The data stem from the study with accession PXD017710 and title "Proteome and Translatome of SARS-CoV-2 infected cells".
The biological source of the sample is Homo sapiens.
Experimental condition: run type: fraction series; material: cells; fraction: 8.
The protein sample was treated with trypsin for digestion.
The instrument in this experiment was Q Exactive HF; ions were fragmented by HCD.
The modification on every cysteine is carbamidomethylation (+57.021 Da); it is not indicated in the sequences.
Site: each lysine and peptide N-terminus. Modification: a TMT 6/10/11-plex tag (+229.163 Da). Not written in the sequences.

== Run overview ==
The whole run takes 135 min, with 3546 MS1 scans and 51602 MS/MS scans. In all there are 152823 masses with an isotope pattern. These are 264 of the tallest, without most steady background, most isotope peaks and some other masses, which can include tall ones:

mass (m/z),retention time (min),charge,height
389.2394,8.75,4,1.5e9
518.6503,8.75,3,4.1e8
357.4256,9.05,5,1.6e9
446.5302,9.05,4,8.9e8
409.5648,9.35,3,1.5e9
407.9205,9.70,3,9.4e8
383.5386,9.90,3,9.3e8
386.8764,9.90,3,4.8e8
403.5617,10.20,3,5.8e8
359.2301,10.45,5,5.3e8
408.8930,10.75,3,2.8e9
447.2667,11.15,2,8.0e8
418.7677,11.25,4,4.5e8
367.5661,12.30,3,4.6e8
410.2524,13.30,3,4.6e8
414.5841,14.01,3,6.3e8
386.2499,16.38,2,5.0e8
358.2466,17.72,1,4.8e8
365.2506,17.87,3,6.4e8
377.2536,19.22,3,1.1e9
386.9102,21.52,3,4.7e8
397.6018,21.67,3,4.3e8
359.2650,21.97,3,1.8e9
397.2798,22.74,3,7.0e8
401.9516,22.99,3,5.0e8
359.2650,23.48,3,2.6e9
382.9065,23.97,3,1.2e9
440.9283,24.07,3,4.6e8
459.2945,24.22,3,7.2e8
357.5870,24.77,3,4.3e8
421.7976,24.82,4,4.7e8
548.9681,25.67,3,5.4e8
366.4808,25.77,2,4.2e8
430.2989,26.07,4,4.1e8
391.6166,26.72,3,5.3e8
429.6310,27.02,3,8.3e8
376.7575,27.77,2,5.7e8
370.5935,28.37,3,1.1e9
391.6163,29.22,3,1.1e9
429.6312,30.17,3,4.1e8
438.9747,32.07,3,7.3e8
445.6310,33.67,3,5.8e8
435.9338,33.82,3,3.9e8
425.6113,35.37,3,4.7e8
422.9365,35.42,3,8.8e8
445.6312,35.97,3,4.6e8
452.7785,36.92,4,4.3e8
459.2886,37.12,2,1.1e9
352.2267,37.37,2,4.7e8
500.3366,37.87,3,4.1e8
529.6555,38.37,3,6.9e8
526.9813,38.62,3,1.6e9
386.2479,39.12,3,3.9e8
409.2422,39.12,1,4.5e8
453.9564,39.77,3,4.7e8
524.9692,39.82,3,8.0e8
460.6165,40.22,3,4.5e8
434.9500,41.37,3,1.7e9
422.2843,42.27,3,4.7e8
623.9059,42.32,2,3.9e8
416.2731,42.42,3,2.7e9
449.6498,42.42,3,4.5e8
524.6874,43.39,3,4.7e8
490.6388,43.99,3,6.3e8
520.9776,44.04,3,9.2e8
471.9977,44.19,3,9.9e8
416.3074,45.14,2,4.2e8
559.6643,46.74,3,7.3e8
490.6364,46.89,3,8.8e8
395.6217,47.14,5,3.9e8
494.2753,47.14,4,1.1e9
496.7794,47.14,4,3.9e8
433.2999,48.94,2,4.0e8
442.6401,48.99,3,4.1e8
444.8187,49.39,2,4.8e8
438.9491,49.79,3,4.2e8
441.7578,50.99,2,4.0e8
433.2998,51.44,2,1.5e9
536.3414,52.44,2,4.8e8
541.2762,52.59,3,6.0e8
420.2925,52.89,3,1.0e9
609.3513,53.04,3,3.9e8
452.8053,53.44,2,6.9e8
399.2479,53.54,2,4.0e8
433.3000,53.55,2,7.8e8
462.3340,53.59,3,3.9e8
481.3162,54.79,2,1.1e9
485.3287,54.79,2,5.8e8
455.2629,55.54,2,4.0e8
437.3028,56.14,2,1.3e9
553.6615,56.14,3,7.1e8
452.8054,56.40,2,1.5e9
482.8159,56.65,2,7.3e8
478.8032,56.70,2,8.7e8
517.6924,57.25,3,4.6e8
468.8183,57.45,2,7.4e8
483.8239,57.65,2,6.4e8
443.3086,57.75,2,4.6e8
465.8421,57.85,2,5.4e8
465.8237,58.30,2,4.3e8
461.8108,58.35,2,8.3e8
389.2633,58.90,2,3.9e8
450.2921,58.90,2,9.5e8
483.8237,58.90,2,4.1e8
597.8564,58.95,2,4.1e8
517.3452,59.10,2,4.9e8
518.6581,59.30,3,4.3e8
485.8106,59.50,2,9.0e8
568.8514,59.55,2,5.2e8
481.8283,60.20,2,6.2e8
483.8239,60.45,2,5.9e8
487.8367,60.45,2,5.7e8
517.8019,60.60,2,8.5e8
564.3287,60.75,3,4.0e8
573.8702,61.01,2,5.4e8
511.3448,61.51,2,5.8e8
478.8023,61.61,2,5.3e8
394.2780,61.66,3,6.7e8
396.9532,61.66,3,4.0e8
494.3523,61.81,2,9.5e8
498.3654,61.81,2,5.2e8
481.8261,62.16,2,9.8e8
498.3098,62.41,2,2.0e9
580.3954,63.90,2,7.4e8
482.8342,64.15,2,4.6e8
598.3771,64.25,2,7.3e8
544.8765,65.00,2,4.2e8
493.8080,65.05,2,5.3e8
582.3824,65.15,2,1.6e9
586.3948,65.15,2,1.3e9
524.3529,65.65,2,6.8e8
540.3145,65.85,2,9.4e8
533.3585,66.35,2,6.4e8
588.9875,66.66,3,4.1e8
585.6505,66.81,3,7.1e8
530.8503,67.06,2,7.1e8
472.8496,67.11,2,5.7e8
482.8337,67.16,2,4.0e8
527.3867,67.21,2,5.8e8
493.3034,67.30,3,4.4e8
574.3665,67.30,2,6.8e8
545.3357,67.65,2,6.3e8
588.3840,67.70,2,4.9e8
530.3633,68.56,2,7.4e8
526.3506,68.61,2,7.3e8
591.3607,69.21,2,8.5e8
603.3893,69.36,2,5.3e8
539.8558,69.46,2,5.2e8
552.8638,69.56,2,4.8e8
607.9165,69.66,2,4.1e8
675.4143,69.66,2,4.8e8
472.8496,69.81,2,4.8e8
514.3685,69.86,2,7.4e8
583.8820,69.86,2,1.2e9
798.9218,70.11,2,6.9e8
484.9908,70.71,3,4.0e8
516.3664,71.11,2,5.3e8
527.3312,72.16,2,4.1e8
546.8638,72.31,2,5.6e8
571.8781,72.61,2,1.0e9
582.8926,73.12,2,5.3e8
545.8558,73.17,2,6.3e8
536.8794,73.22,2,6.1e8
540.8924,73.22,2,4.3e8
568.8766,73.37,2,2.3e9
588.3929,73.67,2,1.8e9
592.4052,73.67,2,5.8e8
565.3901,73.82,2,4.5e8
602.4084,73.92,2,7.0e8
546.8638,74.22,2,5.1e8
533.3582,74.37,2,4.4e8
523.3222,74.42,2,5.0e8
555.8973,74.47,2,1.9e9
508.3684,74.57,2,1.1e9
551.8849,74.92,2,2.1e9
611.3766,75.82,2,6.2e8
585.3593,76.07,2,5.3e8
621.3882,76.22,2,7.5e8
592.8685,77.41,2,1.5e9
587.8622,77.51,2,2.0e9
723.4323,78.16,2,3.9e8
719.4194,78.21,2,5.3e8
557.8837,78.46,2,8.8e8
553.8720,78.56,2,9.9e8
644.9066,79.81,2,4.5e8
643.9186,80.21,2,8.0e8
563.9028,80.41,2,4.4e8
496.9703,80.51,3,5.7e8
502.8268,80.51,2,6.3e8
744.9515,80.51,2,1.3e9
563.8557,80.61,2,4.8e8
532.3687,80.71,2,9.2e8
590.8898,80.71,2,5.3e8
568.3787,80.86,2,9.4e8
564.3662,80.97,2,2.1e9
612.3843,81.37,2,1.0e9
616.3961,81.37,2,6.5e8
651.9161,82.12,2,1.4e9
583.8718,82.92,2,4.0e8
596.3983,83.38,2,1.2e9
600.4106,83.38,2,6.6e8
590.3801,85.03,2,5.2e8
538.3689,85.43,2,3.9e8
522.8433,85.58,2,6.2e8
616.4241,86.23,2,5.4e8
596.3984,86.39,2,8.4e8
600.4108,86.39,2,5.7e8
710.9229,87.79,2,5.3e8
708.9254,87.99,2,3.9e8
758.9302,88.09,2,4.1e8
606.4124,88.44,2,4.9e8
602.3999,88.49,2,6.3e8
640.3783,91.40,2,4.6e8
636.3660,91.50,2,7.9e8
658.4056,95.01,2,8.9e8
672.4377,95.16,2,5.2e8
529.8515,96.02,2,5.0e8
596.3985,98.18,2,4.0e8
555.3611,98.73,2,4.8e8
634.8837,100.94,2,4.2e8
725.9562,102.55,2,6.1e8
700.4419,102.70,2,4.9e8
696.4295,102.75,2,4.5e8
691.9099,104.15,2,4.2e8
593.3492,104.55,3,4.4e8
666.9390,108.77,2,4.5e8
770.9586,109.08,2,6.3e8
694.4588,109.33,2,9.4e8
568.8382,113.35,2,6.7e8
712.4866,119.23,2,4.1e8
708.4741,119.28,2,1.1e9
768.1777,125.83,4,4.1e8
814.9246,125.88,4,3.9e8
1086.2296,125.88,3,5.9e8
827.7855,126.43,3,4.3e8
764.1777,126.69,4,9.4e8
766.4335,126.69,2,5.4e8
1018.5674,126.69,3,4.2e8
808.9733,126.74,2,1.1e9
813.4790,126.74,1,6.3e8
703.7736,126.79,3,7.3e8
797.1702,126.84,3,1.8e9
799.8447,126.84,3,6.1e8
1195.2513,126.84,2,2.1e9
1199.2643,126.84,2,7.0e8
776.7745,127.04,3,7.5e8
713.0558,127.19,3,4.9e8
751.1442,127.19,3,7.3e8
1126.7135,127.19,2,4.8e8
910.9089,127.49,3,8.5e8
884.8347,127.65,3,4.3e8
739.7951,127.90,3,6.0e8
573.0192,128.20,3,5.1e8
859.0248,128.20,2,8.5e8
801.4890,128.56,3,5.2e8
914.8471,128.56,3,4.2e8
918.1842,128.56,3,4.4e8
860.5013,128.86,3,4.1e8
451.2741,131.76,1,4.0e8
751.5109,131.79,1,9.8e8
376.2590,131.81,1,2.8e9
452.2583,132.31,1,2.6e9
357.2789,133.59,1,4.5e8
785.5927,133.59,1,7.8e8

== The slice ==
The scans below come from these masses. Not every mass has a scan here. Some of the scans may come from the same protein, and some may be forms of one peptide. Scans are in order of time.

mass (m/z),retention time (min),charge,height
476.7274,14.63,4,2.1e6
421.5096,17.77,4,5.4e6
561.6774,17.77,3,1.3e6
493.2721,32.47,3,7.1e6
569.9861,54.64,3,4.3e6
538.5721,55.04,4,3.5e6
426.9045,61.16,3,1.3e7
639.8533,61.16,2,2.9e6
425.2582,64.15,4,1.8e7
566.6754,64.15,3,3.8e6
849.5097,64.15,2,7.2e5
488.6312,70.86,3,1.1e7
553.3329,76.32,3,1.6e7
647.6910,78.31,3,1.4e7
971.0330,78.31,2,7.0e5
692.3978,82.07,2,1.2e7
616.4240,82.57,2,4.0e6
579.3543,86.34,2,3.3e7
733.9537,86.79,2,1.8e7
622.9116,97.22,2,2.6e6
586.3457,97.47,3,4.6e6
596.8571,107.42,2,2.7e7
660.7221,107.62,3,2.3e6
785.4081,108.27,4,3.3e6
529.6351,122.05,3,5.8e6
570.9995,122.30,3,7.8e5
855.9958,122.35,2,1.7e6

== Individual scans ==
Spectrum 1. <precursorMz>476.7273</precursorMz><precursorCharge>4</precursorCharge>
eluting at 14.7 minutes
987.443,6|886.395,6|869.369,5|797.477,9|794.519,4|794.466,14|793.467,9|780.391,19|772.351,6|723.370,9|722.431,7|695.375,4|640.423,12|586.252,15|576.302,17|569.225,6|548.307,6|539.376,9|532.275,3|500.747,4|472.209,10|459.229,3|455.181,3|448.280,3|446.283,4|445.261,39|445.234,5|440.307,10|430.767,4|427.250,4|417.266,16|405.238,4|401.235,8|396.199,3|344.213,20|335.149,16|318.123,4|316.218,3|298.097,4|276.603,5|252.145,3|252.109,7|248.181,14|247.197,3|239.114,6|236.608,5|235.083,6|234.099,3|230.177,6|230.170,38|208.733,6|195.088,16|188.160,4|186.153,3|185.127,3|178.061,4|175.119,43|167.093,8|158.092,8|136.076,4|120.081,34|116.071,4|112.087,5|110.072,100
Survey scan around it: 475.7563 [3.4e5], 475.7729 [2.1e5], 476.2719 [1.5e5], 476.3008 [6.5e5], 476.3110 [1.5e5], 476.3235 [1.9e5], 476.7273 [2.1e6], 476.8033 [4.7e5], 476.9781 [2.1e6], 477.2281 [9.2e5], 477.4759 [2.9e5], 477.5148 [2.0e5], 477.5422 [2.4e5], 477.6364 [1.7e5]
Assignments: 175.119 (y1 +R) | 335.149 (y2 +C) | 472.209 (y3 +H) | 236.608 (y3^2+) | 586.252 (y4 +N) | 772.351 (y6 +SV) | 886.395 (y7 +N) | 987.443 (y8 +T) | 344.213 (b1 +N) | 445.261 (b2 +T) | 576.302 (b3 +M) | 723.370 (b4 +F) | 780.391 (b5 +G) | 459.229 (b6^2+ +H) | 158.092 (y1-17) | 318.123 (y2-17) | 455.181 (y3-17) | 569.225 (y4-17) | 869.369 (y7-17) | 427.250 (b2-18) | 500.747 (b7-18^2+) | 316.218 (a1) | 417.266 (a2) | 548.307 (a3) | 695.375 (a4) | 167.093 (GH-28 internal) | 195.088 (GH internal) | 239.114 (HT internal) | 252.109 (NH internal) | 298.097 (HC internal) | 110.072 (Imm-H) | 112.087 (Imm-R-17) | 120.081 (Imm-F) | 230.170 (intact tag)
Rank 1: NTMFGHTNSVNHCR
Confidence: 0.99
From: Apoptotic protease-activating factor 1 (APAF1, O14727)

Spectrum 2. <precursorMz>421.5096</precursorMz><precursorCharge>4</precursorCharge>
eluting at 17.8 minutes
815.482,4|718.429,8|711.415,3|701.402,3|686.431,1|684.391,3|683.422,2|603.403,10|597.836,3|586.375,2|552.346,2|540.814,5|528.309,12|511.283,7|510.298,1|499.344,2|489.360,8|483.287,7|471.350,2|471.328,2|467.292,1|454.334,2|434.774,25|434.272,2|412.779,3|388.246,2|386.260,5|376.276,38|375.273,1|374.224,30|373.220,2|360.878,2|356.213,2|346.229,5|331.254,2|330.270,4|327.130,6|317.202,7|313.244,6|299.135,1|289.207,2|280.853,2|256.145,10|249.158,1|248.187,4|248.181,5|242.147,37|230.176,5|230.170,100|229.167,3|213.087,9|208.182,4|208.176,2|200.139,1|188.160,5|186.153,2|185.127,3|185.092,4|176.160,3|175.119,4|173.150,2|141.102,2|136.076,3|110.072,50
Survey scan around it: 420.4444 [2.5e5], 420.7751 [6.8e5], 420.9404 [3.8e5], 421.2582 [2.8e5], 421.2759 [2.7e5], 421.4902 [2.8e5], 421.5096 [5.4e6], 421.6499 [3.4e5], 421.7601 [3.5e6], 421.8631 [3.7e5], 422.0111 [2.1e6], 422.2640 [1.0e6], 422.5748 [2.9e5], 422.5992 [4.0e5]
Assignments: 376.276 (y1 +K) | 489.360 (y2 +I) | 603.403 (y3 +N) | 718.429 (y4 +D) | 815.482 (y5 +P) | 317.202 (b1 +S) | 374.224 (b2 +G) | 511.283 (b3 +H) | 256.145 (b3^2+) | 434.774 (b4^2+ +K) | 540.814 (b6^2+ +PD) | 360.878 (b6^3+) | 597.836 (b7^2+ +N) | 471.350 (y2-18) | 586.375 (y3-17) | 701.402 (y4-17) | 356.213 (b2-18) | 289.207 (a1) | 346.229 (a2) | 483.287 (a3) | 185.092 (PD-28 internal) | 213.087 (PD internal) | 327.130 (PDN internal) | 552.346 (GHK internal) | 684.391 (KPDN internal) | 110.072 (Imm-H) | 230.170 (intact tag)
Rank 1: SGHKPDNIK
Confidence: 0.99
From: ATP-dependent translocase ABCB1 (ABCB1, P08183)

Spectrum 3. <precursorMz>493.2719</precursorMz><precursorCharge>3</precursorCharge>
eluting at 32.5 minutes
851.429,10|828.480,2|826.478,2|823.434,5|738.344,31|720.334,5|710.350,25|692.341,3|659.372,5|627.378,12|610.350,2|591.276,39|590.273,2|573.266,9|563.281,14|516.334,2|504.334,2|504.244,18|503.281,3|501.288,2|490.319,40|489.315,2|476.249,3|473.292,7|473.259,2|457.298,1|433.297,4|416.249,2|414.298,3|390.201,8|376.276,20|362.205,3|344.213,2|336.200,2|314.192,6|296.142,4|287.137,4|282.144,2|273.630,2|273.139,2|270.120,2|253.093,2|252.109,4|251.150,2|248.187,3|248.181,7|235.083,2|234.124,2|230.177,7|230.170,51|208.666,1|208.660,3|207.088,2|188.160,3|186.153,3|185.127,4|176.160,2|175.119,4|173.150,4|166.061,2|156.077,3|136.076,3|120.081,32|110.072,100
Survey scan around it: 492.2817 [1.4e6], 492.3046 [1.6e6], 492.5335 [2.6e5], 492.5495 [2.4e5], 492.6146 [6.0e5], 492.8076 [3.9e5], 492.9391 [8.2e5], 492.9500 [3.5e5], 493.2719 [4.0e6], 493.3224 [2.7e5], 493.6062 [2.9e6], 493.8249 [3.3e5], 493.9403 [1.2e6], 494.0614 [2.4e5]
Assignments: 376.276 (y1 +K) | 490.319 (y2 +N) | 627.378 (y3 +H) | 314.192 (y3^2+) | 390.201 (b1 +C) | 504.244 (b2 +N) | 591.276 (b3 +S) | 738.344 (b4 +F) | 851.429 (b5 +L) | 473.292 (y2-17) | 610.350 (y3-17) | 573.266 (b3-18) | 720.334 (b4-18) | 362.205 (a1) | 476.249 (a2) | 563.281 (a3) | 710.350 (a4) | 823.434 (a5) | 251.150 (LH internal) | 252.109 (HN internal) | 110.072 (Imm-H) | 120.081 (Imm-F) | 230.170 (intact tag)
Rank 1: CNSFLHNK
Confidence: 0.99
From: Mitogen-activated protein kinase kinase kinase 20 (MAP3K20, Q9NYL2)

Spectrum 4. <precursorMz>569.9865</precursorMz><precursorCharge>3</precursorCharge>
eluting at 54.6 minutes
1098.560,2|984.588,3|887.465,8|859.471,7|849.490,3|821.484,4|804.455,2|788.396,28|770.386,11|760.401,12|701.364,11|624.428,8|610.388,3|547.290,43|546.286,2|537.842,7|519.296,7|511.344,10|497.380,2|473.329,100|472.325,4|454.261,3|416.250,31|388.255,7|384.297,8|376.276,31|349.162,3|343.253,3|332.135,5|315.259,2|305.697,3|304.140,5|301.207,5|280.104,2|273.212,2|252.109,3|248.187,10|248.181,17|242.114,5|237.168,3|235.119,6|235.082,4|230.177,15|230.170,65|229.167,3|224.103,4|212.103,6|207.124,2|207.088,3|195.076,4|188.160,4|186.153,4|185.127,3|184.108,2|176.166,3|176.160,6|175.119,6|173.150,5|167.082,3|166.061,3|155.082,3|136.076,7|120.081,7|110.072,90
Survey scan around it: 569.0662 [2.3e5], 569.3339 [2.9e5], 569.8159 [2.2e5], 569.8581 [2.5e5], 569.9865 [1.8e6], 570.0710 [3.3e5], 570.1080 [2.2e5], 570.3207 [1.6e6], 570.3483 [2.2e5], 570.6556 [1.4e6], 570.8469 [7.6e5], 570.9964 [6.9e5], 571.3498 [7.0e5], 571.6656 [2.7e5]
Assignments: 376.276 (y1 +K) | 473.329 (y2 +P) | 237.168 (y2^2+) | 610.388 (y3 +H) | 305.697 (y3^2+) | 821.484 (y5 +PN) | 416.250 (b1 +W) | 547.290 (b2 +M) | 701.364 (b4 +PG) | 788.396 (b5 +S) | 887.465 (b6 +V) | 1098.560 (b8 +PN) | 804.455 (y5-17) | 770.386 (b5-18) | 388.255 (a1) | 519.296 (a2) | 760.401 (a5) | 859.471 (a6) | 155.082 (PG internal) | 184.108 (PN-28 internal) | 207.124 (HP-28 internal) | 212.103 (PN internal) | 224.103 (PGS-18 internal) | 235.119 (HP internal) | 242.114 (PGS internal) | 252.109 (NH internal) | 349.162 (PNH internal) | 110.072 (Imm-H) | 230.170 (intact tag)
Rank 1: WMPGSVPNHPK
Confidence: 0.99
From: Beta-1,3-galactosyl-O-glycosyl-glycoprotein beta-1,6-N-acetylglucosaminyltransferase 3 (GCNT3, O95395)

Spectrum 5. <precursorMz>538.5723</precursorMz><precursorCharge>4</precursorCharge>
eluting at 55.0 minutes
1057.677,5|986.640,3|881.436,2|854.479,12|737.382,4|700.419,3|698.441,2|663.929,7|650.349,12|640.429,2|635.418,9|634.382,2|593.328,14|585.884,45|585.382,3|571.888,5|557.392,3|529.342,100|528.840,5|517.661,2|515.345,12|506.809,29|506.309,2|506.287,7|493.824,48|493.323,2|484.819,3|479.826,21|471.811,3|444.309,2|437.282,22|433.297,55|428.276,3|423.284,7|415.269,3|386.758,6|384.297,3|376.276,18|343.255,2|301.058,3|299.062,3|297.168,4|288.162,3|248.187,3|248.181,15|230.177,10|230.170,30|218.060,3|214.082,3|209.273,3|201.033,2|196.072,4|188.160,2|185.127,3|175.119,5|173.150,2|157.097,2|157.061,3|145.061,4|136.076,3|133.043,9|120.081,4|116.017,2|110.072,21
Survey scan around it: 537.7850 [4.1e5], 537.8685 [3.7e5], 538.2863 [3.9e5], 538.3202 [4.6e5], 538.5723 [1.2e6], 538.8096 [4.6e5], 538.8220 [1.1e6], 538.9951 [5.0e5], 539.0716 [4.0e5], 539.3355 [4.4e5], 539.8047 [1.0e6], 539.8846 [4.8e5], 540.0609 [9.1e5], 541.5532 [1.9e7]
Assignments: 376.276 (y1 +K) | 433.297 (y2 +G) | 593.328 (y3 +C) | 297.168 (y3^2+) | 650.349 (y4 +G) | 737.382 (y5 +S) | 881.436 (y7 +GS) | 386.758 (b3^2+ +KGQ) | 437.282 (b4^2+ +T) | 986.640 (b5 +L) | 493.824 (b5^2+) | 1057.677 (b6 +A) | 529.342 (b6^2+) | 585.884 (b7^2+ +L) | 635.418 (b8^2+ +V) | 663.929 (b9^2+ +G) | 428.276 (b4-18^2+) | 484.819 (b5-18^2+) | 698.441 (b10-18^2+) | 145.061 (GS internal) | 157.097 (VG internal) | 185.127 (LA internal) | 218.060 (GC internal) | 133.043 (Imm-C(cam)) | 230.170 (intact tag)
Rank 1: KGQTLALVGSSGCGK at M+1
Confidence: 0.99
From: ATP-dependent translocase ABCB1 (ABCB1, P08183) (or a close relative)

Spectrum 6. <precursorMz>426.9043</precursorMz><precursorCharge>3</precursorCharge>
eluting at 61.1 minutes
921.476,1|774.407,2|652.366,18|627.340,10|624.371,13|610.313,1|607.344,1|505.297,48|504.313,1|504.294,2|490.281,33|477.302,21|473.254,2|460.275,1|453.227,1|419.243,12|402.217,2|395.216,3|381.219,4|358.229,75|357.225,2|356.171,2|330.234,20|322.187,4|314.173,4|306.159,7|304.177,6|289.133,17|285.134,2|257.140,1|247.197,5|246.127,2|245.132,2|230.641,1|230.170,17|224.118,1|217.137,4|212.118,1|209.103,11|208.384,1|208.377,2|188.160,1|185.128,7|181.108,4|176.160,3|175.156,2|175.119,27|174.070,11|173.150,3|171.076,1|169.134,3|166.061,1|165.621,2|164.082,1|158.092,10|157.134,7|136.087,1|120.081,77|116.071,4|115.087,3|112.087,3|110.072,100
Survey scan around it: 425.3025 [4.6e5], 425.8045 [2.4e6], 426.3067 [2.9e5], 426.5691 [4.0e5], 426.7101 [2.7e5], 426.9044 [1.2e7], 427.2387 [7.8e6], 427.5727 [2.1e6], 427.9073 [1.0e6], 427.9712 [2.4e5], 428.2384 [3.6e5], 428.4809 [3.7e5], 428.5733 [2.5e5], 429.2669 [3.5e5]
Assignments: 175.119 (y1 +R) | 306.159 (y2 +M) | 419.243 (y3 +I) | 490.281 (y4 +A) | 627.340 (y5 +H) | 314.173 (y5^2+) | 774.407 (y6 +F) | 921.476 (y7 +F) | 358.229 (b1 +Q) | 505.297 (b2 +F) | 652.366 (b3 +F) | 395.216 (b4^2+ +H) | 158.092 (y1-17) | 289.133 (y2-17) | 402.217 (y3-17) | 473.254 (y4-17) | 610.313 (y5-17) | 330.234 (a1) | 477.302 (a2) | 624.371 (a3) | 157.134 (AI-28 internal) | 181.108 (HA-28 internal) | 185.128 (AI internal) | 209.103 (HA internal) | 217.137 (IM-28 internal) | 245.132 (IM internal) | 257.140 (FH-28 internal) | 285.134 (FH internal) | 322.187 (HAI internal) | 356.171 (FHA internal) | 453.227 (HAIM internal) | 110.072 (Imm-H) | 112.087 (Imm-R-17) | 120.081 (Imm-F) | 230.170 (intact tag)
Rank 1: QFFHAIMR
Confidence: 0.99
From: ATP-dependent translocase ABCB1 (ABCB1, P08183)

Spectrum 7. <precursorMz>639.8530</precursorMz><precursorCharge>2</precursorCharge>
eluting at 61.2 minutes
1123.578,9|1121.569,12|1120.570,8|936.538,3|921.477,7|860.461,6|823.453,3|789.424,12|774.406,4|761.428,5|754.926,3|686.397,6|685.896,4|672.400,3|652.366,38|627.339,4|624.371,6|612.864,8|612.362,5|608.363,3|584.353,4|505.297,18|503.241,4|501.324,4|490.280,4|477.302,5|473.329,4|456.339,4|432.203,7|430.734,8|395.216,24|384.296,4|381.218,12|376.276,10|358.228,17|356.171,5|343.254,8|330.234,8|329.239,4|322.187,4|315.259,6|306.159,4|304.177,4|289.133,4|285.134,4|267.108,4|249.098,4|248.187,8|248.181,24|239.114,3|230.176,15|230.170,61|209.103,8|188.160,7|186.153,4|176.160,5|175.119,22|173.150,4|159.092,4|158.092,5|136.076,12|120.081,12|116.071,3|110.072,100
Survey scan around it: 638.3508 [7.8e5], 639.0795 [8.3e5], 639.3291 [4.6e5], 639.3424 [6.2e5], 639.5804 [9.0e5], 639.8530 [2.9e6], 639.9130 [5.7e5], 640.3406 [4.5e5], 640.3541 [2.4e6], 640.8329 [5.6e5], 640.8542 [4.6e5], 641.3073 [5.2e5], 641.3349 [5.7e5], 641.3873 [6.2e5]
Same neutral mass as scan 6, at another charge and at about the same time. The peaks in common include that scan's b3, b4^2+, y1, y2, y4, y5, y6 and y7.
Assignments: 175.119 (y1 +R) | 306.159 (y2 +M) | 490.280 (y4 +AI) | 627.339 (y5 +H) | 774.406 (y6 +F) | 921.477 (y7 +F) | 358.228 (b1 +Q) | 505.297 (b2 +F) | 652.366 (b3 +F) | 789.424 (b4 +H) | 395.216 (b4^2+) | 860.461 (b5 +A) | 430.734 (b5^2+) | 158.092 (y1-17) | 289.133 (y2-17) | 330.234 (a1) | 477.302 (a2) | 624.371 (a3) | 761.428 (a4) | 209.103 (HA internal) | 285.134 (FH internal) | 322.187 (HAI internal) | 356.171 (FHA internal) | 432.203 (FFH internal) | 503.241 (FFHA internal) | 110.072 (Imm-H) | 120.081 (Imm-F) | 230.170 (intact tag)
Rank 1: QFFHAIMR
Confidence: 0.99
From: ATP-dependent translocase ABCB1 (ABCB1, P08183)

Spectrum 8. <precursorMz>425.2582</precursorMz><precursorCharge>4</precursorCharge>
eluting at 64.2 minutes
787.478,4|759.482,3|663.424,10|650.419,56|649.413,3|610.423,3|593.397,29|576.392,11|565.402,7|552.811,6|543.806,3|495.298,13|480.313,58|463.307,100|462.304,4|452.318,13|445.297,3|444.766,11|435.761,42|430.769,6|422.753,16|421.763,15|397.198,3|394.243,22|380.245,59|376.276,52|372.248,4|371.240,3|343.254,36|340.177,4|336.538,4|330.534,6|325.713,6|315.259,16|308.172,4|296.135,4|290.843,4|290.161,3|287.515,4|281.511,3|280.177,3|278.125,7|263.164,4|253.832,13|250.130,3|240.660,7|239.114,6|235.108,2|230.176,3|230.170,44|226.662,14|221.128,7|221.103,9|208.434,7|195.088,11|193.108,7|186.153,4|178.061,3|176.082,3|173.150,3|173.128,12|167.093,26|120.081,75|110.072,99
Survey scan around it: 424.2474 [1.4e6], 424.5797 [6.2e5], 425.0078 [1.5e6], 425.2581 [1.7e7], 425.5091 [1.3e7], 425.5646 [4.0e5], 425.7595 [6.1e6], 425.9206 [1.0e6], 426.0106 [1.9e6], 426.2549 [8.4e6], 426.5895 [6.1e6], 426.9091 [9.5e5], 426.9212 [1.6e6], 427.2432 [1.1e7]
Assignments: 376.276 (y1 +K) | 463.307 (y2 +S) | 576.392 (y3 +L) | 663.424 (y4 +S) | 343.254 (b1 +L) | 480.313 (b2 +H) | 240.660 (b2^2+) | 593.397 (b3 +L) | 650.419 (b4 +G) | 325.713 (b4^2+) | 787.478 (b5 +H) | 394.243 (b5^2+) | 263.164 (b5^3+) | 444.766 (b6^2+ +T) | 445.297 (y2-18) | 462.304 (b2-18) | 435.761 (b6-18^2+) | 552.811 (b8-18^2+) | 315.259 (a1) | 452.318 (a2) | 565.402 (a3) | 759.482 (a5) | 167.093 (GH-28 internal) | 195.088 (GH internal) | 221.103 (HT-18 internal) | 235.108 (FS internal) | 239.114 (HT internal) | 278.125 (GHT-18 internal) | 296.135 (GHT internal) | 308.172 (HLG internal) | 110.072 (Imm-H) | 120.081 (Imm-F) | 230.170 (intact tag)
Rank 1: LHLGHTFSLSK
Confidence: 0.99
From: Leucine--tRNA ligase, cytoplasmic (LARS1, Q9P2J5)

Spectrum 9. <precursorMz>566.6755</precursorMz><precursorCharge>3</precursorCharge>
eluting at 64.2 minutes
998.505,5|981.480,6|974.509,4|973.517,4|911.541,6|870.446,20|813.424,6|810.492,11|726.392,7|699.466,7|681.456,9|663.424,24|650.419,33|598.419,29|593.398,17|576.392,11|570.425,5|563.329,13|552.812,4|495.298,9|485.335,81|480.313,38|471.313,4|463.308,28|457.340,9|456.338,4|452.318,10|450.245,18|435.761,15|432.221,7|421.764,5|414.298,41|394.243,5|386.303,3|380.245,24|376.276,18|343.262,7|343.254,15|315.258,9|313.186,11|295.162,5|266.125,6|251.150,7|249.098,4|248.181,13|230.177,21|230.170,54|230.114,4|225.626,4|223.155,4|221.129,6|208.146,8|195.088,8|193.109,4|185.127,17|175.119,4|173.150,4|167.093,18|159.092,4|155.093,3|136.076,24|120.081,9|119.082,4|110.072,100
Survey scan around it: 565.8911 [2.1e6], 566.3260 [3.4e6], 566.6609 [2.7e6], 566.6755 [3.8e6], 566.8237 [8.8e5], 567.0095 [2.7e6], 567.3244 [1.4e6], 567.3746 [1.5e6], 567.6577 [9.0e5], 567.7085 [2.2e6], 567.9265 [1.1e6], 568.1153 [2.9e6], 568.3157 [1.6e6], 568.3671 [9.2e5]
Same neutral mass as scan 8, in a different charge state and at about the same time. Recurring here: scan 8's b2, b3, b4, b5^2+, y1, y2, y3 and y4.
Assignments: 376.276 (y1 +K) | 463.308 (y2 +S) | 576.392 (y3 +L) | 663.424 (y4 +S) | 810.492 (y5 +F) | 911.541 (y6 +T) | 343.254 (b1 +L) | 480.313 (b2 +H) | 593.398 (b3 +L) | 650.419 (b4 +G) | 394.243 (b5^2+ +H) | 223.155 (y2-18^2+) | 435.761 (b6-18^2+) | 552.812 (b8-18^2+) | 315.258 (a1) | 452.318 (a2) | 110.072 (Imm-H) | 120.081 (Imm-F) | 230.170 (intact tag)
Rank 1: LHLGHTFSLSK
Confidence: 0.99
From: Leucine--tRNA ligase, cytoplasmic (LARS1, Q9P2J5)

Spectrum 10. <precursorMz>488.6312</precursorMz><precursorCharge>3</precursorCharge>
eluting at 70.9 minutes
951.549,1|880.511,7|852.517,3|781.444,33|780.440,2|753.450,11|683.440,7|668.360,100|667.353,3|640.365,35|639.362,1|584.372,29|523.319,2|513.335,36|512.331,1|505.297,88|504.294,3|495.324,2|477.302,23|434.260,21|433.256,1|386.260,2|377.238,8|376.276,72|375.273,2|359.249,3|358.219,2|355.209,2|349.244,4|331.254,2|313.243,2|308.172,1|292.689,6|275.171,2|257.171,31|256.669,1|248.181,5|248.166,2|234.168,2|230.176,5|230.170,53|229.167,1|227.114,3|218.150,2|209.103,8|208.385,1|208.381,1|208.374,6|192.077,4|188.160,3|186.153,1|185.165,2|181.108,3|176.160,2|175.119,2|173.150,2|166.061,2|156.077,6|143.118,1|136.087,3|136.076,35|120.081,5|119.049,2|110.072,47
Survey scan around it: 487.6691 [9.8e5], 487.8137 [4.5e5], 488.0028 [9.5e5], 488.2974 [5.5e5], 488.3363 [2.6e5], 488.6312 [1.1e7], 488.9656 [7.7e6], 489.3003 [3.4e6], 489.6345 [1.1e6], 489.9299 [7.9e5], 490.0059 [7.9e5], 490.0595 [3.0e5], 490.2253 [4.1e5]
Assignments: 376.276 (y1 +K) | 513.335 (y2 +H) | 257.171 (y2^2+) | 584.372 (y3 +A) | 292.689 (y3^2+) | 683.440 (y4 +V) | 377.238 (b1 +F) | 434.260 (b2 +G) | 505.297 (b3 +A) | 668.360 (b4 +Y) | 781.444 (b5 +L) | 880.511 (b6 +V) | 951.549 (b7 +A) | 359.249 (y1-17) | 495.324 (y2-18) | 349.244 (a1) | 477.302 (a3) | 640.365 (a4) | 753.450 (a5) | 852.517 (a6) | 181.108 (AH-28 internal) | 209.103 (AH internal) | 308.172 (VAH internal) | 110.072 (Imm-H) | 120.081 (Imm-F) | 136.076 (Imm-Y) | 230.170 (intact tag)
Rank 1: FGAYLVAHK
Confidence: 0.99
From: ATP-dependent translocase ABCB1 (ABCB1, P08183)

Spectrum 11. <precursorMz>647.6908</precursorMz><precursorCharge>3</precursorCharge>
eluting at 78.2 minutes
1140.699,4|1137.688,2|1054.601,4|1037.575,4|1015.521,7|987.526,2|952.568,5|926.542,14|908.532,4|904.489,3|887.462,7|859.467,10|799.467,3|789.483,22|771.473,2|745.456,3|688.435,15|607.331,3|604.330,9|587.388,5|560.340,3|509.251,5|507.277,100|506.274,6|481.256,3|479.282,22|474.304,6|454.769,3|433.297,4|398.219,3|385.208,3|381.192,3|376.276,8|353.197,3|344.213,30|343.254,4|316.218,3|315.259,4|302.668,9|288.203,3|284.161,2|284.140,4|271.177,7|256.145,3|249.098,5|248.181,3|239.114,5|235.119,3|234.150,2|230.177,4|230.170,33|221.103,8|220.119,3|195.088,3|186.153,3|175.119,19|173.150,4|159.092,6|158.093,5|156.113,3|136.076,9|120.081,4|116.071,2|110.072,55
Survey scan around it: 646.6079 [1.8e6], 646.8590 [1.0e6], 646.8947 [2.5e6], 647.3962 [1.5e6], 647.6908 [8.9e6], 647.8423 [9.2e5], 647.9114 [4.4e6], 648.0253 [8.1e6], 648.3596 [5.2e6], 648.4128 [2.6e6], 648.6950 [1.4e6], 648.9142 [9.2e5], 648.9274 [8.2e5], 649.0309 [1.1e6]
Assignments: 175.119 (y1 +R) | 288.203 (y2 +L) | 474.304 (y4 +SV) | 587.388 (y5 +L) | 688.435 (y6 +T) | 789.483 (y7 +T) | 926.542 (y8 +H) | 1054.601 (y9 +Q) | 344.213 (b1 +N) | 507.277 (b2 +Y) | 604.330 (b3 +P) | 887.462 (b5 +PW) | 1015.521 (b6 +Q) | 158.093 (y1-17) | 271.177 (y2-17) | 771.473 (y7-18) | 908.532 (y8-18) | 454.769 (y8-18^2+) | 1037.575 (y9-17) | 316.218 (a1) | 479.282 (a2) | 859.467 (a5) | 987.526 (a6) | 221.103 (HT-18 internal) | 239.114 (HT internal) | 256.145 (PW-28 internal) | 284.140 (PW internal) | 381.192 (PPW internal) | 509.251 (PPWQ internal) | 110.072 (Imm-H) | 136.076 (Imm-Y) | 159.092 (Imm-W) | 230.170 (intact tag)
Rank 1: NYPPWQHTTLSVLR
Confidence: 0.99
From: Leucine--tRNA ligase, cytoplasmic (LARS1, Q9P2J5)

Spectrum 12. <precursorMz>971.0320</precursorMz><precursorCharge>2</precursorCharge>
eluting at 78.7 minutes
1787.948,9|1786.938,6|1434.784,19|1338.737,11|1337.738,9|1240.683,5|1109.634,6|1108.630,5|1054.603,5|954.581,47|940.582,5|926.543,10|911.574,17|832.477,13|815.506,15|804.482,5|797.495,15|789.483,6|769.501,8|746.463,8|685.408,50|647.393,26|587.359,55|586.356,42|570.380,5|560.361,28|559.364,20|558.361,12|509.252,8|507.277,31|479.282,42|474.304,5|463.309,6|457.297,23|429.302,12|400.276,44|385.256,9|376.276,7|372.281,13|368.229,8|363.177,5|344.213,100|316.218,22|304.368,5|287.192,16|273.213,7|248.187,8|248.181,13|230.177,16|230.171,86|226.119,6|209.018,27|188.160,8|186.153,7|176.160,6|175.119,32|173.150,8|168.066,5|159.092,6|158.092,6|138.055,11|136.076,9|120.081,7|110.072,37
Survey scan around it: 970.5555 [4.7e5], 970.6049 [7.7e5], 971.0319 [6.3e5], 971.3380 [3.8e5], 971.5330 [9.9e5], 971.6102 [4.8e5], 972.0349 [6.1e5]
The same neutral mass as scan 11, at another charge and at about the same time. Shared peaks include scan 11's b1, b2, y1, y4, y7, y8 and y9.
Assignments: 175.119 (y1 +R) | 474.304 (y4 +SVL) | 789.483 (y7 +TTL) | 926.543 (y8 +H) | 1054.603 (y9 +Q) | 1240.683 (y10 +W) | 1337.738 (y11 +P) | 1434.784 (y12 +P) | 344.213 (b1 +N) | 507.277 (b2 +Y) | 158.092 (y1-17) | 316.218 (a1) | 479.282 (a2) | 509.252 (PPWQ internal) | 110.072 (Imm-H) | 136.076 (Imm-Y) | 159.092 (Imm-W) | 230.171 (intact tag) | 1338.737 (y11 isotope)
Rank 1: NYPPWQHTTLSVLR
Confidence: 0.99
From: Leucine--tRNA ligase, cytoplasmic (LARS1, Q9P2J5)

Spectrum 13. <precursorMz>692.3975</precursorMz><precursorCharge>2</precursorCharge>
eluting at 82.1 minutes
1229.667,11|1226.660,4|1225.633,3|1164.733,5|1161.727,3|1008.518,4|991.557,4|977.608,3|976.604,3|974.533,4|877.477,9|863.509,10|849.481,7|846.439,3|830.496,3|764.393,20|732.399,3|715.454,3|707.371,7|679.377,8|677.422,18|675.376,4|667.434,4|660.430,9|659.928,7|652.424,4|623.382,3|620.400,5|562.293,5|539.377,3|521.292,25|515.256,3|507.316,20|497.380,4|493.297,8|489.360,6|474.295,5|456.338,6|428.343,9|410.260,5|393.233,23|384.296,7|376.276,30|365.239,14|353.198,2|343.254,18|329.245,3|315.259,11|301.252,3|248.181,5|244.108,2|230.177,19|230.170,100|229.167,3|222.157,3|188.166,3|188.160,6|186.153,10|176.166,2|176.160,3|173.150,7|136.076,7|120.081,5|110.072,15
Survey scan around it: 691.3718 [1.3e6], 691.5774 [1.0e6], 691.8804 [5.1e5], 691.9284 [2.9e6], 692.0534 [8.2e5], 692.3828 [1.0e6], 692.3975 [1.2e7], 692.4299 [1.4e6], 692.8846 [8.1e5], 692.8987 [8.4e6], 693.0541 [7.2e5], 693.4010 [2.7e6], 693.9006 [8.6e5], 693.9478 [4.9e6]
Assignments: 376.276 (y1 +K) | 507.316 (y2 +M) | 620.400 (y3 +I) | 677.422 (y4 +G) | 863.509 (y5 +W) | 991.557 (y6 +Q) | 393.233 (b1 +Y) | 521.292 (b2 +Q) | 707.371 (b3 +W) | 764.393 (b4 +G) | 877.477 (b5 +I) | 1008.518 (b6 +M) | 974.533 (y6-17) | 365.239 (a1) | 493.297 (a2) | 679.377 (a3) | 849.481 (a5) | 136.076 (Imm-Y) | 230.170 (intact tag)
Rank 1: YQWGIMK
Confidence: 0.99
From: Leucine--tRNA ligase, cytoplasmic (LARS1, Q9P2J5)

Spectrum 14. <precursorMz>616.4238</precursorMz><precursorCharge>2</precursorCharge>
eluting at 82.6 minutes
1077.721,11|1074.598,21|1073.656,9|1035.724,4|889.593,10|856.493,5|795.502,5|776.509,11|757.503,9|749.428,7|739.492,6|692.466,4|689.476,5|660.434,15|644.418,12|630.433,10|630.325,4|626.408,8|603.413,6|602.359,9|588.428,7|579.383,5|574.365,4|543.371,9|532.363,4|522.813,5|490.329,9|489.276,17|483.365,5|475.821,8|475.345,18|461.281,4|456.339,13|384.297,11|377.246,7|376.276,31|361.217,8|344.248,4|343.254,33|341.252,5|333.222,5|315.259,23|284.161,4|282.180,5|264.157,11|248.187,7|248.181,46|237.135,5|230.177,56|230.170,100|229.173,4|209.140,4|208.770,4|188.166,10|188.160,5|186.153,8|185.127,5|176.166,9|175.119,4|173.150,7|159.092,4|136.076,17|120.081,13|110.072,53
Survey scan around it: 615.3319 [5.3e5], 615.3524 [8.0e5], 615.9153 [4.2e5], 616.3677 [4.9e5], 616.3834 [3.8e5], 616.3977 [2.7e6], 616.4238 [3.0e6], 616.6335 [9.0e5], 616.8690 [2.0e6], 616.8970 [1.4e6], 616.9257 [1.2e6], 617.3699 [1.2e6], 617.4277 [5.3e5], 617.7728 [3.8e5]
Assignments: 376.276 (y1 +K) | 475.345 (y2 +V) | 588.428 (y3 +I) | 689.476 (y4 +T) | 776.509 (y5 +S) | 889.593 (y6 +I) | 343.254 (b1 +I) | 456.339 (b2 +I) | 543.371 (b3 +S) | 644.418 (b4 +T) | 757.503 (b5 +I) | 626.408 (b4-18) | 739.492 (b5-18) | 315.259 (a1) | 230.170 (intact tag)
Rank 1: IISTIVK
Confidence: 0.85
Next best: ILSTLVK (0.15)
These differ only by I and L, which have the same mass.
From: Putative ATP-dependent RNA helicase DHX57 (DHX57, Q6P158) (or a close relative)

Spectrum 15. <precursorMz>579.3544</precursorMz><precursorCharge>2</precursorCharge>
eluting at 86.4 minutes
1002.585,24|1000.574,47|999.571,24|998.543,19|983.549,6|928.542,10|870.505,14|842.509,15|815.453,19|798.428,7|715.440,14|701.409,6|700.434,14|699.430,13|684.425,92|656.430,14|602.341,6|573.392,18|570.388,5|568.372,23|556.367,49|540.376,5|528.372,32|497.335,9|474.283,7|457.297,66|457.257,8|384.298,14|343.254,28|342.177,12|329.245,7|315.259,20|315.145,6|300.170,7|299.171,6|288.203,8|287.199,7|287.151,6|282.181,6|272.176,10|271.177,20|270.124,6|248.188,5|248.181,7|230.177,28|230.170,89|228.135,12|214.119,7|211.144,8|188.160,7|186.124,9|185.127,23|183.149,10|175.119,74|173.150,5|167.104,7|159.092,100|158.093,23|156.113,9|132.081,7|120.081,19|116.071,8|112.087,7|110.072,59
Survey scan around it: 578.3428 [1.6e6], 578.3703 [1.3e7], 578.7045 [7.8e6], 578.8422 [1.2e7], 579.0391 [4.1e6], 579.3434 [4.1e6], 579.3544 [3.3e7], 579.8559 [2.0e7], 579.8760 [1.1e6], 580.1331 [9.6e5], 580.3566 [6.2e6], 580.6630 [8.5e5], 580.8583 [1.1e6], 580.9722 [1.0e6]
Assignments: 175.119 (y1 +R) | 288.203 (y2 +L) | 474.283 (y3 +W) | 602.341 (y4 +Q) | 701.409 (y5 +V) | 815.453 (y6 +N) | 343.254 (b1 +L) | 457.297 (b2 +N) | 556.367 (b3 +V) | 684.425 (b4 +Q) | 870.505 (b5 +W) | 158.093 (y1-17) | 271.177 (y2-17) | 457.257 (y3-17) | 798.428 (y6-17) | 315.259 (a1) | 528.372 (a3) | 656.430 (a4) | 842.509 (a5) | 186.124 (NV-28 internal) | 214.119 (NV internal) | 228.135 (VQ internal) | 272.176 (WL-28 internal) | 287.151 (QW-28 internal) | 300.170 (WL internal) | 315.145 (QW internal) | 342.177 (NVQ internal) | 112.087 (Imm-R-17) | 159.092 (Imm-W) | 230.170 (intact tag)
Rank 1: LNVQWLR
Confidence: 0.99
From: ATP-dependent translocase ABCB1 (ABCB1, P08183) (or a close relative)

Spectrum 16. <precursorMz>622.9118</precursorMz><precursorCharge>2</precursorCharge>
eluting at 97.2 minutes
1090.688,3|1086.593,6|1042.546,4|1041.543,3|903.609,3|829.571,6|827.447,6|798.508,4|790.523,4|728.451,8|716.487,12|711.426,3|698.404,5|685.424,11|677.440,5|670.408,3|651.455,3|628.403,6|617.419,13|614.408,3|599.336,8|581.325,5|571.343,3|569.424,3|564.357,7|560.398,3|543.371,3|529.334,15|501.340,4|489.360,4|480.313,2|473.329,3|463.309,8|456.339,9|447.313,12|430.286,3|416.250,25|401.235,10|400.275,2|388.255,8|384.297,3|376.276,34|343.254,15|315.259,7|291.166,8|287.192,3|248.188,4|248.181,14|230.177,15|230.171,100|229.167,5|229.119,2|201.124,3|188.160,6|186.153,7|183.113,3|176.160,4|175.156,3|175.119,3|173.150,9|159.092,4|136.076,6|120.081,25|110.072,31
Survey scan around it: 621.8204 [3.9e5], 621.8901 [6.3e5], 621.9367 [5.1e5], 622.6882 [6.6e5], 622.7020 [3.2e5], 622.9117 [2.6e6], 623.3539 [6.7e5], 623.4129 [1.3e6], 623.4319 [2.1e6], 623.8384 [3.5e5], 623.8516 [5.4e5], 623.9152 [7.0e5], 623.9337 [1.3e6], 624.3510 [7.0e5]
Assignments: 376.276 (y1 +K) | 447.313 (y2 +A) | 560.398 (y3 +I) | 617.419 (y4 +G) | 716.487 (y5 +V) | 829.571 (y6 +I) | 416.250 (b1 +W) | 529.334 (b2 +I) | 628.403 (b3 +V) | 685.424 (b4 +G) | 798.508 (b5 +I) | 430.286 (y2-17) | 543.371 (y3-17) | 388.255 (a1) | 501.340 (a2) | 159.092 (Imm-W) | 230.171 (intact tag)
Rank 1: WIVGIAK
Confidence: 0.99
From: Mitogen-activated protein kinase kinase kinase 20 (MAP3K20, Q9NYL2)

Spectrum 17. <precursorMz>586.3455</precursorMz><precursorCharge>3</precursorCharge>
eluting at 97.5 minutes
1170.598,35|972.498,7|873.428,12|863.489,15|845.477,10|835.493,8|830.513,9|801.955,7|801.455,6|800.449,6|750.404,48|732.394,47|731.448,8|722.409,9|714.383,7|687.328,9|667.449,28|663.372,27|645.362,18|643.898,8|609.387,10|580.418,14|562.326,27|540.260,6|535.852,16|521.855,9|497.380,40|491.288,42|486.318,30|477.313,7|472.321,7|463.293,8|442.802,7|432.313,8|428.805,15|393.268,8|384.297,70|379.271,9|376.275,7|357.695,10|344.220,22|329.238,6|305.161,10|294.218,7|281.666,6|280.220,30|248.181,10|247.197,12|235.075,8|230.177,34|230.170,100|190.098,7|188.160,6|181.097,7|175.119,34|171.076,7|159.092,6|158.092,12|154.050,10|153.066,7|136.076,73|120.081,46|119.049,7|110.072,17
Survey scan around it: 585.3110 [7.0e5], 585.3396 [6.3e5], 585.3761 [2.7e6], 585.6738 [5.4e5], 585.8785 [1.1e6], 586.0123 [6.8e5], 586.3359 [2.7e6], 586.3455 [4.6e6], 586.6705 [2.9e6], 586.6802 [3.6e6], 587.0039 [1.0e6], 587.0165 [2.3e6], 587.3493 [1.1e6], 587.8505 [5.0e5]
Assignments: 175.119 (y1 +R) | 540.260 (y4 +SMF) | 687.328 (y5 +F) | 873.428 (y7 +SV) | 972.498 (y8 +V) | 1170.598 (y10 +PT) | 294.218 (b1^2+ +K) | 393.268 (b3^2+ +PT) | 442.802 (b4^2+ +V) | 486.318 (b5^2+ +S) | 535.852 (b6^2+ +V) | 609.387 (b7^2+ +F) | 158.092 (y1-17) | 305.161 (y2-17) | 667.449 (b2-17) | 477.313 (b5-18^2+) | 643.898 (b8-18^2+) | 120.081 (Imm-F) | 230.170 (intact tag)
Rank 1: KPTVSVFSMFR
Confidence: 0.99
From: ATP-dependent translocase ABCB1 (ABCB1, P08183)

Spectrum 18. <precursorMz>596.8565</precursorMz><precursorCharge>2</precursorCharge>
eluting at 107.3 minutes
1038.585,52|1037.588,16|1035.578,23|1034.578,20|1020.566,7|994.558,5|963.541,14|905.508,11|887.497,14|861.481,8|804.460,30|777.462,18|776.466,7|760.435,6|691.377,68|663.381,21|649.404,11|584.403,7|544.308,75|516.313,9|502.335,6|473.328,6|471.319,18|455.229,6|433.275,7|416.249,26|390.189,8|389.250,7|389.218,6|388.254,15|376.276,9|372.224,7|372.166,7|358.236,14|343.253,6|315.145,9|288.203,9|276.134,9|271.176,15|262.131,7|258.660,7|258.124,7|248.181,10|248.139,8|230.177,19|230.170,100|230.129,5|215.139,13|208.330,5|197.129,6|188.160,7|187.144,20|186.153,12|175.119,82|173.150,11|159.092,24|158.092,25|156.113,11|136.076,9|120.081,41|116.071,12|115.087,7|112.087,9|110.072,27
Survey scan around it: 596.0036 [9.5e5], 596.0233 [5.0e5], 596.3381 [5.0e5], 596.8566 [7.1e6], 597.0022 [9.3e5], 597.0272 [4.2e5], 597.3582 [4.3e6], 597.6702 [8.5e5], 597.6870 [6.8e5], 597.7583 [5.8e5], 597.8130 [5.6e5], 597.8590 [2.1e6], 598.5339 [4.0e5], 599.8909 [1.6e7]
Assignments: 175.119 (y1 +R) | 288.203 (y2 +L) | 389.250 (y3 +T) | 502.335 (y4 +L) | 649.404 (y5 +F) | 777.462 (y6 +Q) | 416.249 (b1 +W) | 544.308 (b2 +Q) | 691.377 (b3 +F) | 804.460 (b4 +L) | 905.508 (b5 +T) | 158.092 (y1-17) | 271.176 (y2-17) | 372.224 (y3-17) | 760.435 (y6-17) | 887.497 (b5-18) | 388.254 (a1) | 516.313 (a2) | 663.381 (a3) | 776.466 (a4) | 187.144 (LT-28 internal) | 197.129 (LT-18 internal) | 215.139 (LT internal) | 248.139 (QF-28 internal) | 276.134 (QF internal) | 389.218 (QFL internal) | 112.087 (Imm-R-17) | 120.081 (Imm-F) | 159.092 (Imm-W) | 230.170 (intact tag)
Rank 1: WQFLTLR
Confidence: 0.99
From: Leucine--tRNA ligase, cytoplasmic (LARS1, Q9P2J5)

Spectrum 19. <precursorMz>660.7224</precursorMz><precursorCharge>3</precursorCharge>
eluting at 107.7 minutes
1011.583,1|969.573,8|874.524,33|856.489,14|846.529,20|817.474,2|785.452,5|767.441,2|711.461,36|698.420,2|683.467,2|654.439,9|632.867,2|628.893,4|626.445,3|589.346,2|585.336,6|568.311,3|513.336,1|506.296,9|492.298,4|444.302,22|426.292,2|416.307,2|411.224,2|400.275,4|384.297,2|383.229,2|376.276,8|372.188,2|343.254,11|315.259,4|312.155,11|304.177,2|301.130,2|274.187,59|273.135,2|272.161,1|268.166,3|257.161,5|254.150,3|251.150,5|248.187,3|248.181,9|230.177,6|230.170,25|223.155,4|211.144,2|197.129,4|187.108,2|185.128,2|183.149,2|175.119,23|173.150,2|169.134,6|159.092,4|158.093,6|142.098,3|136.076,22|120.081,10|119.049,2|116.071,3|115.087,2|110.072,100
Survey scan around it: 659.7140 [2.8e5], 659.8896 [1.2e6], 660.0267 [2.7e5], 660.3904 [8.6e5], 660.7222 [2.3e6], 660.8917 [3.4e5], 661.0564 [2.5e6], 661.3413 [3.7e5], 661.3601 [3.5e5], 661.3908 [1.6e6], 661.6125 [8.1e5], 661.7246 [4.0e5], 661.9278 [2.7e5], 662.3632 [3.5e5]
Assignments: 175.119 (y1 +R) | 274.187 (y2 +V) | 585.336 (y5 +PVD) | 698.420 (y6 +L) | 785.452 (y7 +S) | 856.489 (y8 +A) | 969.573 (y9 +L) | 343.254 (b1 +L) | 444.302 (b2 +T) | 654.439 (b4 +PL) | 711.461 (b5 +G) | 874.524 (b6 +Y) | 1011.583 (b7 +H) | 506.296 (b7^2+) | 158.093 (y1-17) | 257.161 (y2-17) | 372.188 (y3-17) | 568.311 (y5-17) | 767.441 (y7-18) | 426.292 (b2-18) | 589.346 (b9-18^2+) | 632.867 (b10-18^2+) | 315.259 (a1) | 416.307 (a2) | 626.445 (a4) | 683.467 (a5) | 846.529 (a6) | 169.134 (PV-28 internal) | 183.149 (PL-28 internal) | 185.128 (LA internal) | 197.129 (PV internal) | 211.144 (PL internal) | 223.155 (HL-28 internal) | 251.150 (HL internal) | 254.150 (LAS-18 internal) | 268.166 (PLG internal) | 272.161 (LAS internal) | 273.135 (YH-28 internal) | 301.130 (YH internal) | 312.155 (PVD internal) | 411.224 (PVDV internal) | 110.072 (Imm-H) | 136.076 (Imm-Y) | 230.170 (intact tag)
Rank 1: LTPLGYHLASLPVDVR
Confidence: 0.99
From: Putative ATP-dependent RNA helicase DHX57 (DHX57, Q6P158)

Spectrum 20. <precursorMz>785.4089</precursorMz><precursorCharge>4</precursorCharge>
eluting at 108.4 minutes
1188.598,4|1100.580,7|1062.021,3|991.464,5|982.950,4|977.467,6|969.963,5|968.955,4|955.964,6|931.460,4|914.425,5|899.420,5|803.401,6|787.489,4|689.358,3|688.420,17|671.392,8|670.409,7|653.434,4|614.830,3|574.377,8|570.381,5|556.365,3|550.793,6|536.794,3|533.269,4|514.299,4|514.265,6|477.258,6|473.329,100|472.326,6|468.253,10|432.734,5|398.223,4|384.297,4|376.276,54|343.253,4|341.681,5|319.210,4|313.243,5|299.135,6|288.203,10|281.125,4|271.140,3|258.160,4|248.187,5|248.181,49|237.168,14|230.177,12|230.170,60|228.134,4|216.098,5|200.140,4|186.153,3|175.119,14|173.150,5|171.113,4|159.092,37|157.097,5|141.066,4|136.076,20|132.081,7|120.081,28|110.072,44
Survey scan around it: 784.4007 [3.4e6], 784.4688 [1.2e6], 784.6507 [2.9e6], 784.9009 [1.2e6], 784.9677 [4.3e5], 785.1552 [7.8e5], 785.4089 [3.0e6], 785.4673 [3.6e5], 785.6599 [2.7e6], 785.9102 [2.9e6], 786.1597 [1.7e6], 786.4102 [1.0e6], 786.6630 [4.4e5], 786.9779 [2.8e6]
Assignments: none made
Rank 1: no reliable match

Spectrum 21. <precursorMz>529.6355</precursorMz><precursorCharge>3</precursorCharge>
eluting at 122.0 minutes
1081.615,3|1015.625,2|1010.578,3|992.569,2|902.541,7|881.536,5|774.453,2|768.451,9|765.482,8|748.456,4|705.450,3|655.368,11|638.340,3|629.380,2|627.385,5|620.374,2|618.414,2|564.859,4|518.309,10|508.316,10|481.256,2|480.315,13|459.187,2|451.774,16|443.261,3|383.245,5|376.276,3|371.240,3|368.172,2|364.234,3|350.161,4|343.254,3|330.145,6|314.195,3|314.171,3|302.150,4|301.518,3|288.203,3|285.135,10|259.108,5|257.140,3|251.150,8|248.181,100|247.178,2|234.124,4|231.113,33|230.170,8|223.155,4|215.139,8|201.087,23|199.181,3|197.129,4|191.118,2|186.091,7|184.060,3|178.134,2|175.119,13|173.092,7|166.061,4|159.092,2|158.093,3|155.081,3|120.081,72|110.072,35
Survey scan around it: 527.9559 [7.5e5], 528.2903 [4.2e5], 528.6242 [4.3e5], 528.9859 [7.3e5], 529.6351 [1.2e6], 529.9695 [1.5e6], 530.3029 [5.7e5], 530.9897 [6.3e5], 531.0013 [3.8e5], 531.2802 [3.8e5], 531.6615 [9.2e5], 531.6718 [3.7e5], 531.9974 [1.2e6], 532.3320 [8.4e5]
Assignments: 175.119 (y1 +R) | 288.203 (y2 +L) | 371.240 (y3 +T(-h2o)) | 518.309 (y4 +F) | 655.368 (y5 +H) | 768.451 (y6 +L) | 881.536 (y7 +I) | 1010.578 (y8 +E) | 1081.615 (y9 +A) | 158.093 (y1-17) | 638.340 (y5-17) | 992.569 (y8-18) | 314.171 (AEI internal) | 350.161 (HFT(-h2o)-18 internal) | 364.234 (ILH internal) | 368.172 (HFT(-h2o) internal) | 481.256 (LHFT(-h2o) internal) | 110.072 (Imm-H) | 120.081 (Imm-F) | 230.170 (intact tag)
Rank 1: EFAEILHFT(-h2o)LR
Confidence: 0.90
From: CYFIP-related Rac1 interactor A (CYRIA, Q9H0Q0)

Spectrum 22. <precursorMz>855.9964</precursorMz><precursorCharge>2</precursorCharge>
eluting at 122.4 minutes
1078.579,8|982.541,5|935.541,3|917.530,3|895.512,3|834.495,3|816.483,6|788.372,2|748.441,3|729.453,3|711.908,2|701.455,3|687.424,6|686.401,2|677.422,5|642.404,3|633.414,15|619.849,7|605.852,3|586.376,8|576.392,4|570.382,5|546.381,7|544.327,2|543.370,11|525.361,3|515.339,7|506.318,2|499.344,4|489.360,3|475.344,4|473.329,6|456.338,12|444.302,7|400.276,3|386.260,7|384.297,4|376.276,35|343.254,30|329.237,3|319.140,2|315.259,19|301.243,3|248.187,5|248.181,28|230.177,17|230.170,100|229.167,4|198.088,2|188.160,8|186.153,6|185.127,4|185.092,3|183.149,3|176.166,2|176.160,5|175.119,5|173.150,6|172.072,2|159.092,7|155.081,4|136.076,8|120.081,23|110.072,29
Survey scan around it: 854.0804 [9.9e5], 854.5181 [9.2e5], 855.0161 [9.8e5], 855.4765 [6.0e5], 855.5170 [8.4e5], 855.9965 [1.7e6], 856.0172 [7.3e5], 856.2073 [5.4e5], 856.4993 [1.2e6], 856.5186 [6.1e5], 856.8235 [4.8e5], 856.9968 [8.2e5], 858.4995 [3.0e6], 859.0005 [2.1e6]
Assignments: 376.276 (y1 +K) | 475.344 (y2 +V) | 576.392 (y3 +T) | 633.414 (y4 +G) | 748.441 (y5 +D) | 895.512 (y6 +F) | 982.541 (y7 +S) | 343.254 (b1 +L) | 456.338 (b2 +L) | 543.370 (b3 +S) | 729.453 (b4 +W) | 816.483 (b5 +S) | 1078.579 (b7 +FD) | 525.361 (b3-18) | 315.259 (a1) | 701.455 (a4) | 120.081 (Imm-F) | 159.092 (Imm-W) | 230.170 (intact tag)
Rank 1: LLSWSFDGTVK
Confidence: 0.99
From: Apoptotic protease-activating factor 1 (APAF1, O14727)
Further peaks fit a co-eluting peptide: LTAATFTVMGLK (2+, m/z 856.02): 444.302 (b2) | 489.360 (y2) | 515.339 (b3) | 546.381 (y3) | 586.376 (b4) | 677.422 (y4) | 687.424 (b5) | 834.495 (b6) | 935.541 (b7)

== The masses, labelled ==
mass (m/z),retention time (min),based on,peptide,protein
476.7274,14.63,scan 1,NTMFGHTNSVNHCR,APAF1
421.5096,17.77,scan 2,SGHKPDNIK,ABCB1
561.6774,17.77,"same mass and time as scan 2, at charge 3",SGHKPDNIK,ABCB1
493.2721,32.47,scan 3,CNSFLHNK,MAP3K20
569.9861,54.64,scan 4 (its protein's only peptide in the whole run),WMPGSVPNHPK,GCNT3 (rests on one peptide)
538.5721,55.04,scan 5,KGQTLALVGSSGCGK at M+1,ABCB1 (or a close relative)
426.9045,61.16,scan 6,QFFHAIMR,ABCB1
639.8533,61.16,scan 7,QFFHAIMR,ABCB1
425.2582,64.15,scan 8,LHLGHTFSLSK,LARS1
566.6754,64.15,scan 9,LHLGHTFSLSK,LARS1
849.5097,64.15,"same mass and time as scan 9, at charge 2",LHLGHTFSLSK,LARS1
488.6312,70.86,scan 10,FGAYLVAHK,ABCB1
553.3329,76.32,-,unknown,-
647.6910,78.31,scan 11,NYPPWQHTTLSVLR,LARS1
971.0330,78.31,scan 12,NYPPWQHTTLSVLR,LARS1
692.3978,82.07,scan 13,YQWGIMK,LARS1
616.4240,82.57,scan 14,IISTIVK,DHX57 (or a close relative)
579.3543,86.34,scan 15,LNVQWLR,ABCB1 (or a close relative)
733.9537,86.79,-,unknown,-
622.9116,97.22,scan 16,WIVGIAK,MAP3K20
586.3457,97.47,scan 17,KPTVSVFSMFR,ABCB1
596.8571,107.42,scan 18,WQFLTLR,LARS1
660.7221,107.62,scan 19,LTPLGYHLASLPVDVR,DHX57
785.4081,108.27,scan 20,unknown,-
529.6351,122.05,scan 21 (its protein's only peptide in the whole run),EFAEILHFT(-h2o)LR,CYRIA (rests on one peptide)
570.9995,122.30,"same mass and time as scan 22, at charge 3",LLSWSFDGTVK,APAF1
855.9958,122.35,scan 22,LLSWSFDGTVK,APAF1

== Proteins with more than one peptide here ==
- Scans 1 and 22: 2 peptides of Apoptotic protease-activating factor 1 (APAF1, O14727). These scans cover residues 737-750 and 1058-1068 of its 1248 residues.
- Scans 2, 5, 6, 7, 10, 15 and 17: 6 peptides of ATP-dependent translocase ABCB1 (ABCB1, P08183). These scans cover residues 31-41, 150-157, 381-389, 959-967, 1062-1076 and 1104-1110 of its 1280 residues. 2 of the peptides could also come from a close relative.
- Scans 3 and 16: 2 peptides of Mitogen-activated protein kinase kinase kinase 20 (MAP3K20, Q9NYL2). These scans cover residues 273-280 and 500-506 of its 800 residues.
- Scans 8, 9, 11, 12, 13 and 18: 4 peptides of Leucine--tRNA ligase, cytoplasmic (LARS1, Q9P2J5). These scans cover residues 59-69, 156-162, 220-226 and 943-956 of its 1176 residues.
- Scans 14 and 19: 2 peptides of Putative ATP-dependent RNA helicase DHX57 (DHX57, Q6P158). These scans cover residues 1052-1067 and 1375-1381 of its 1386 residues. 1 of the peptides could also come from a close relative.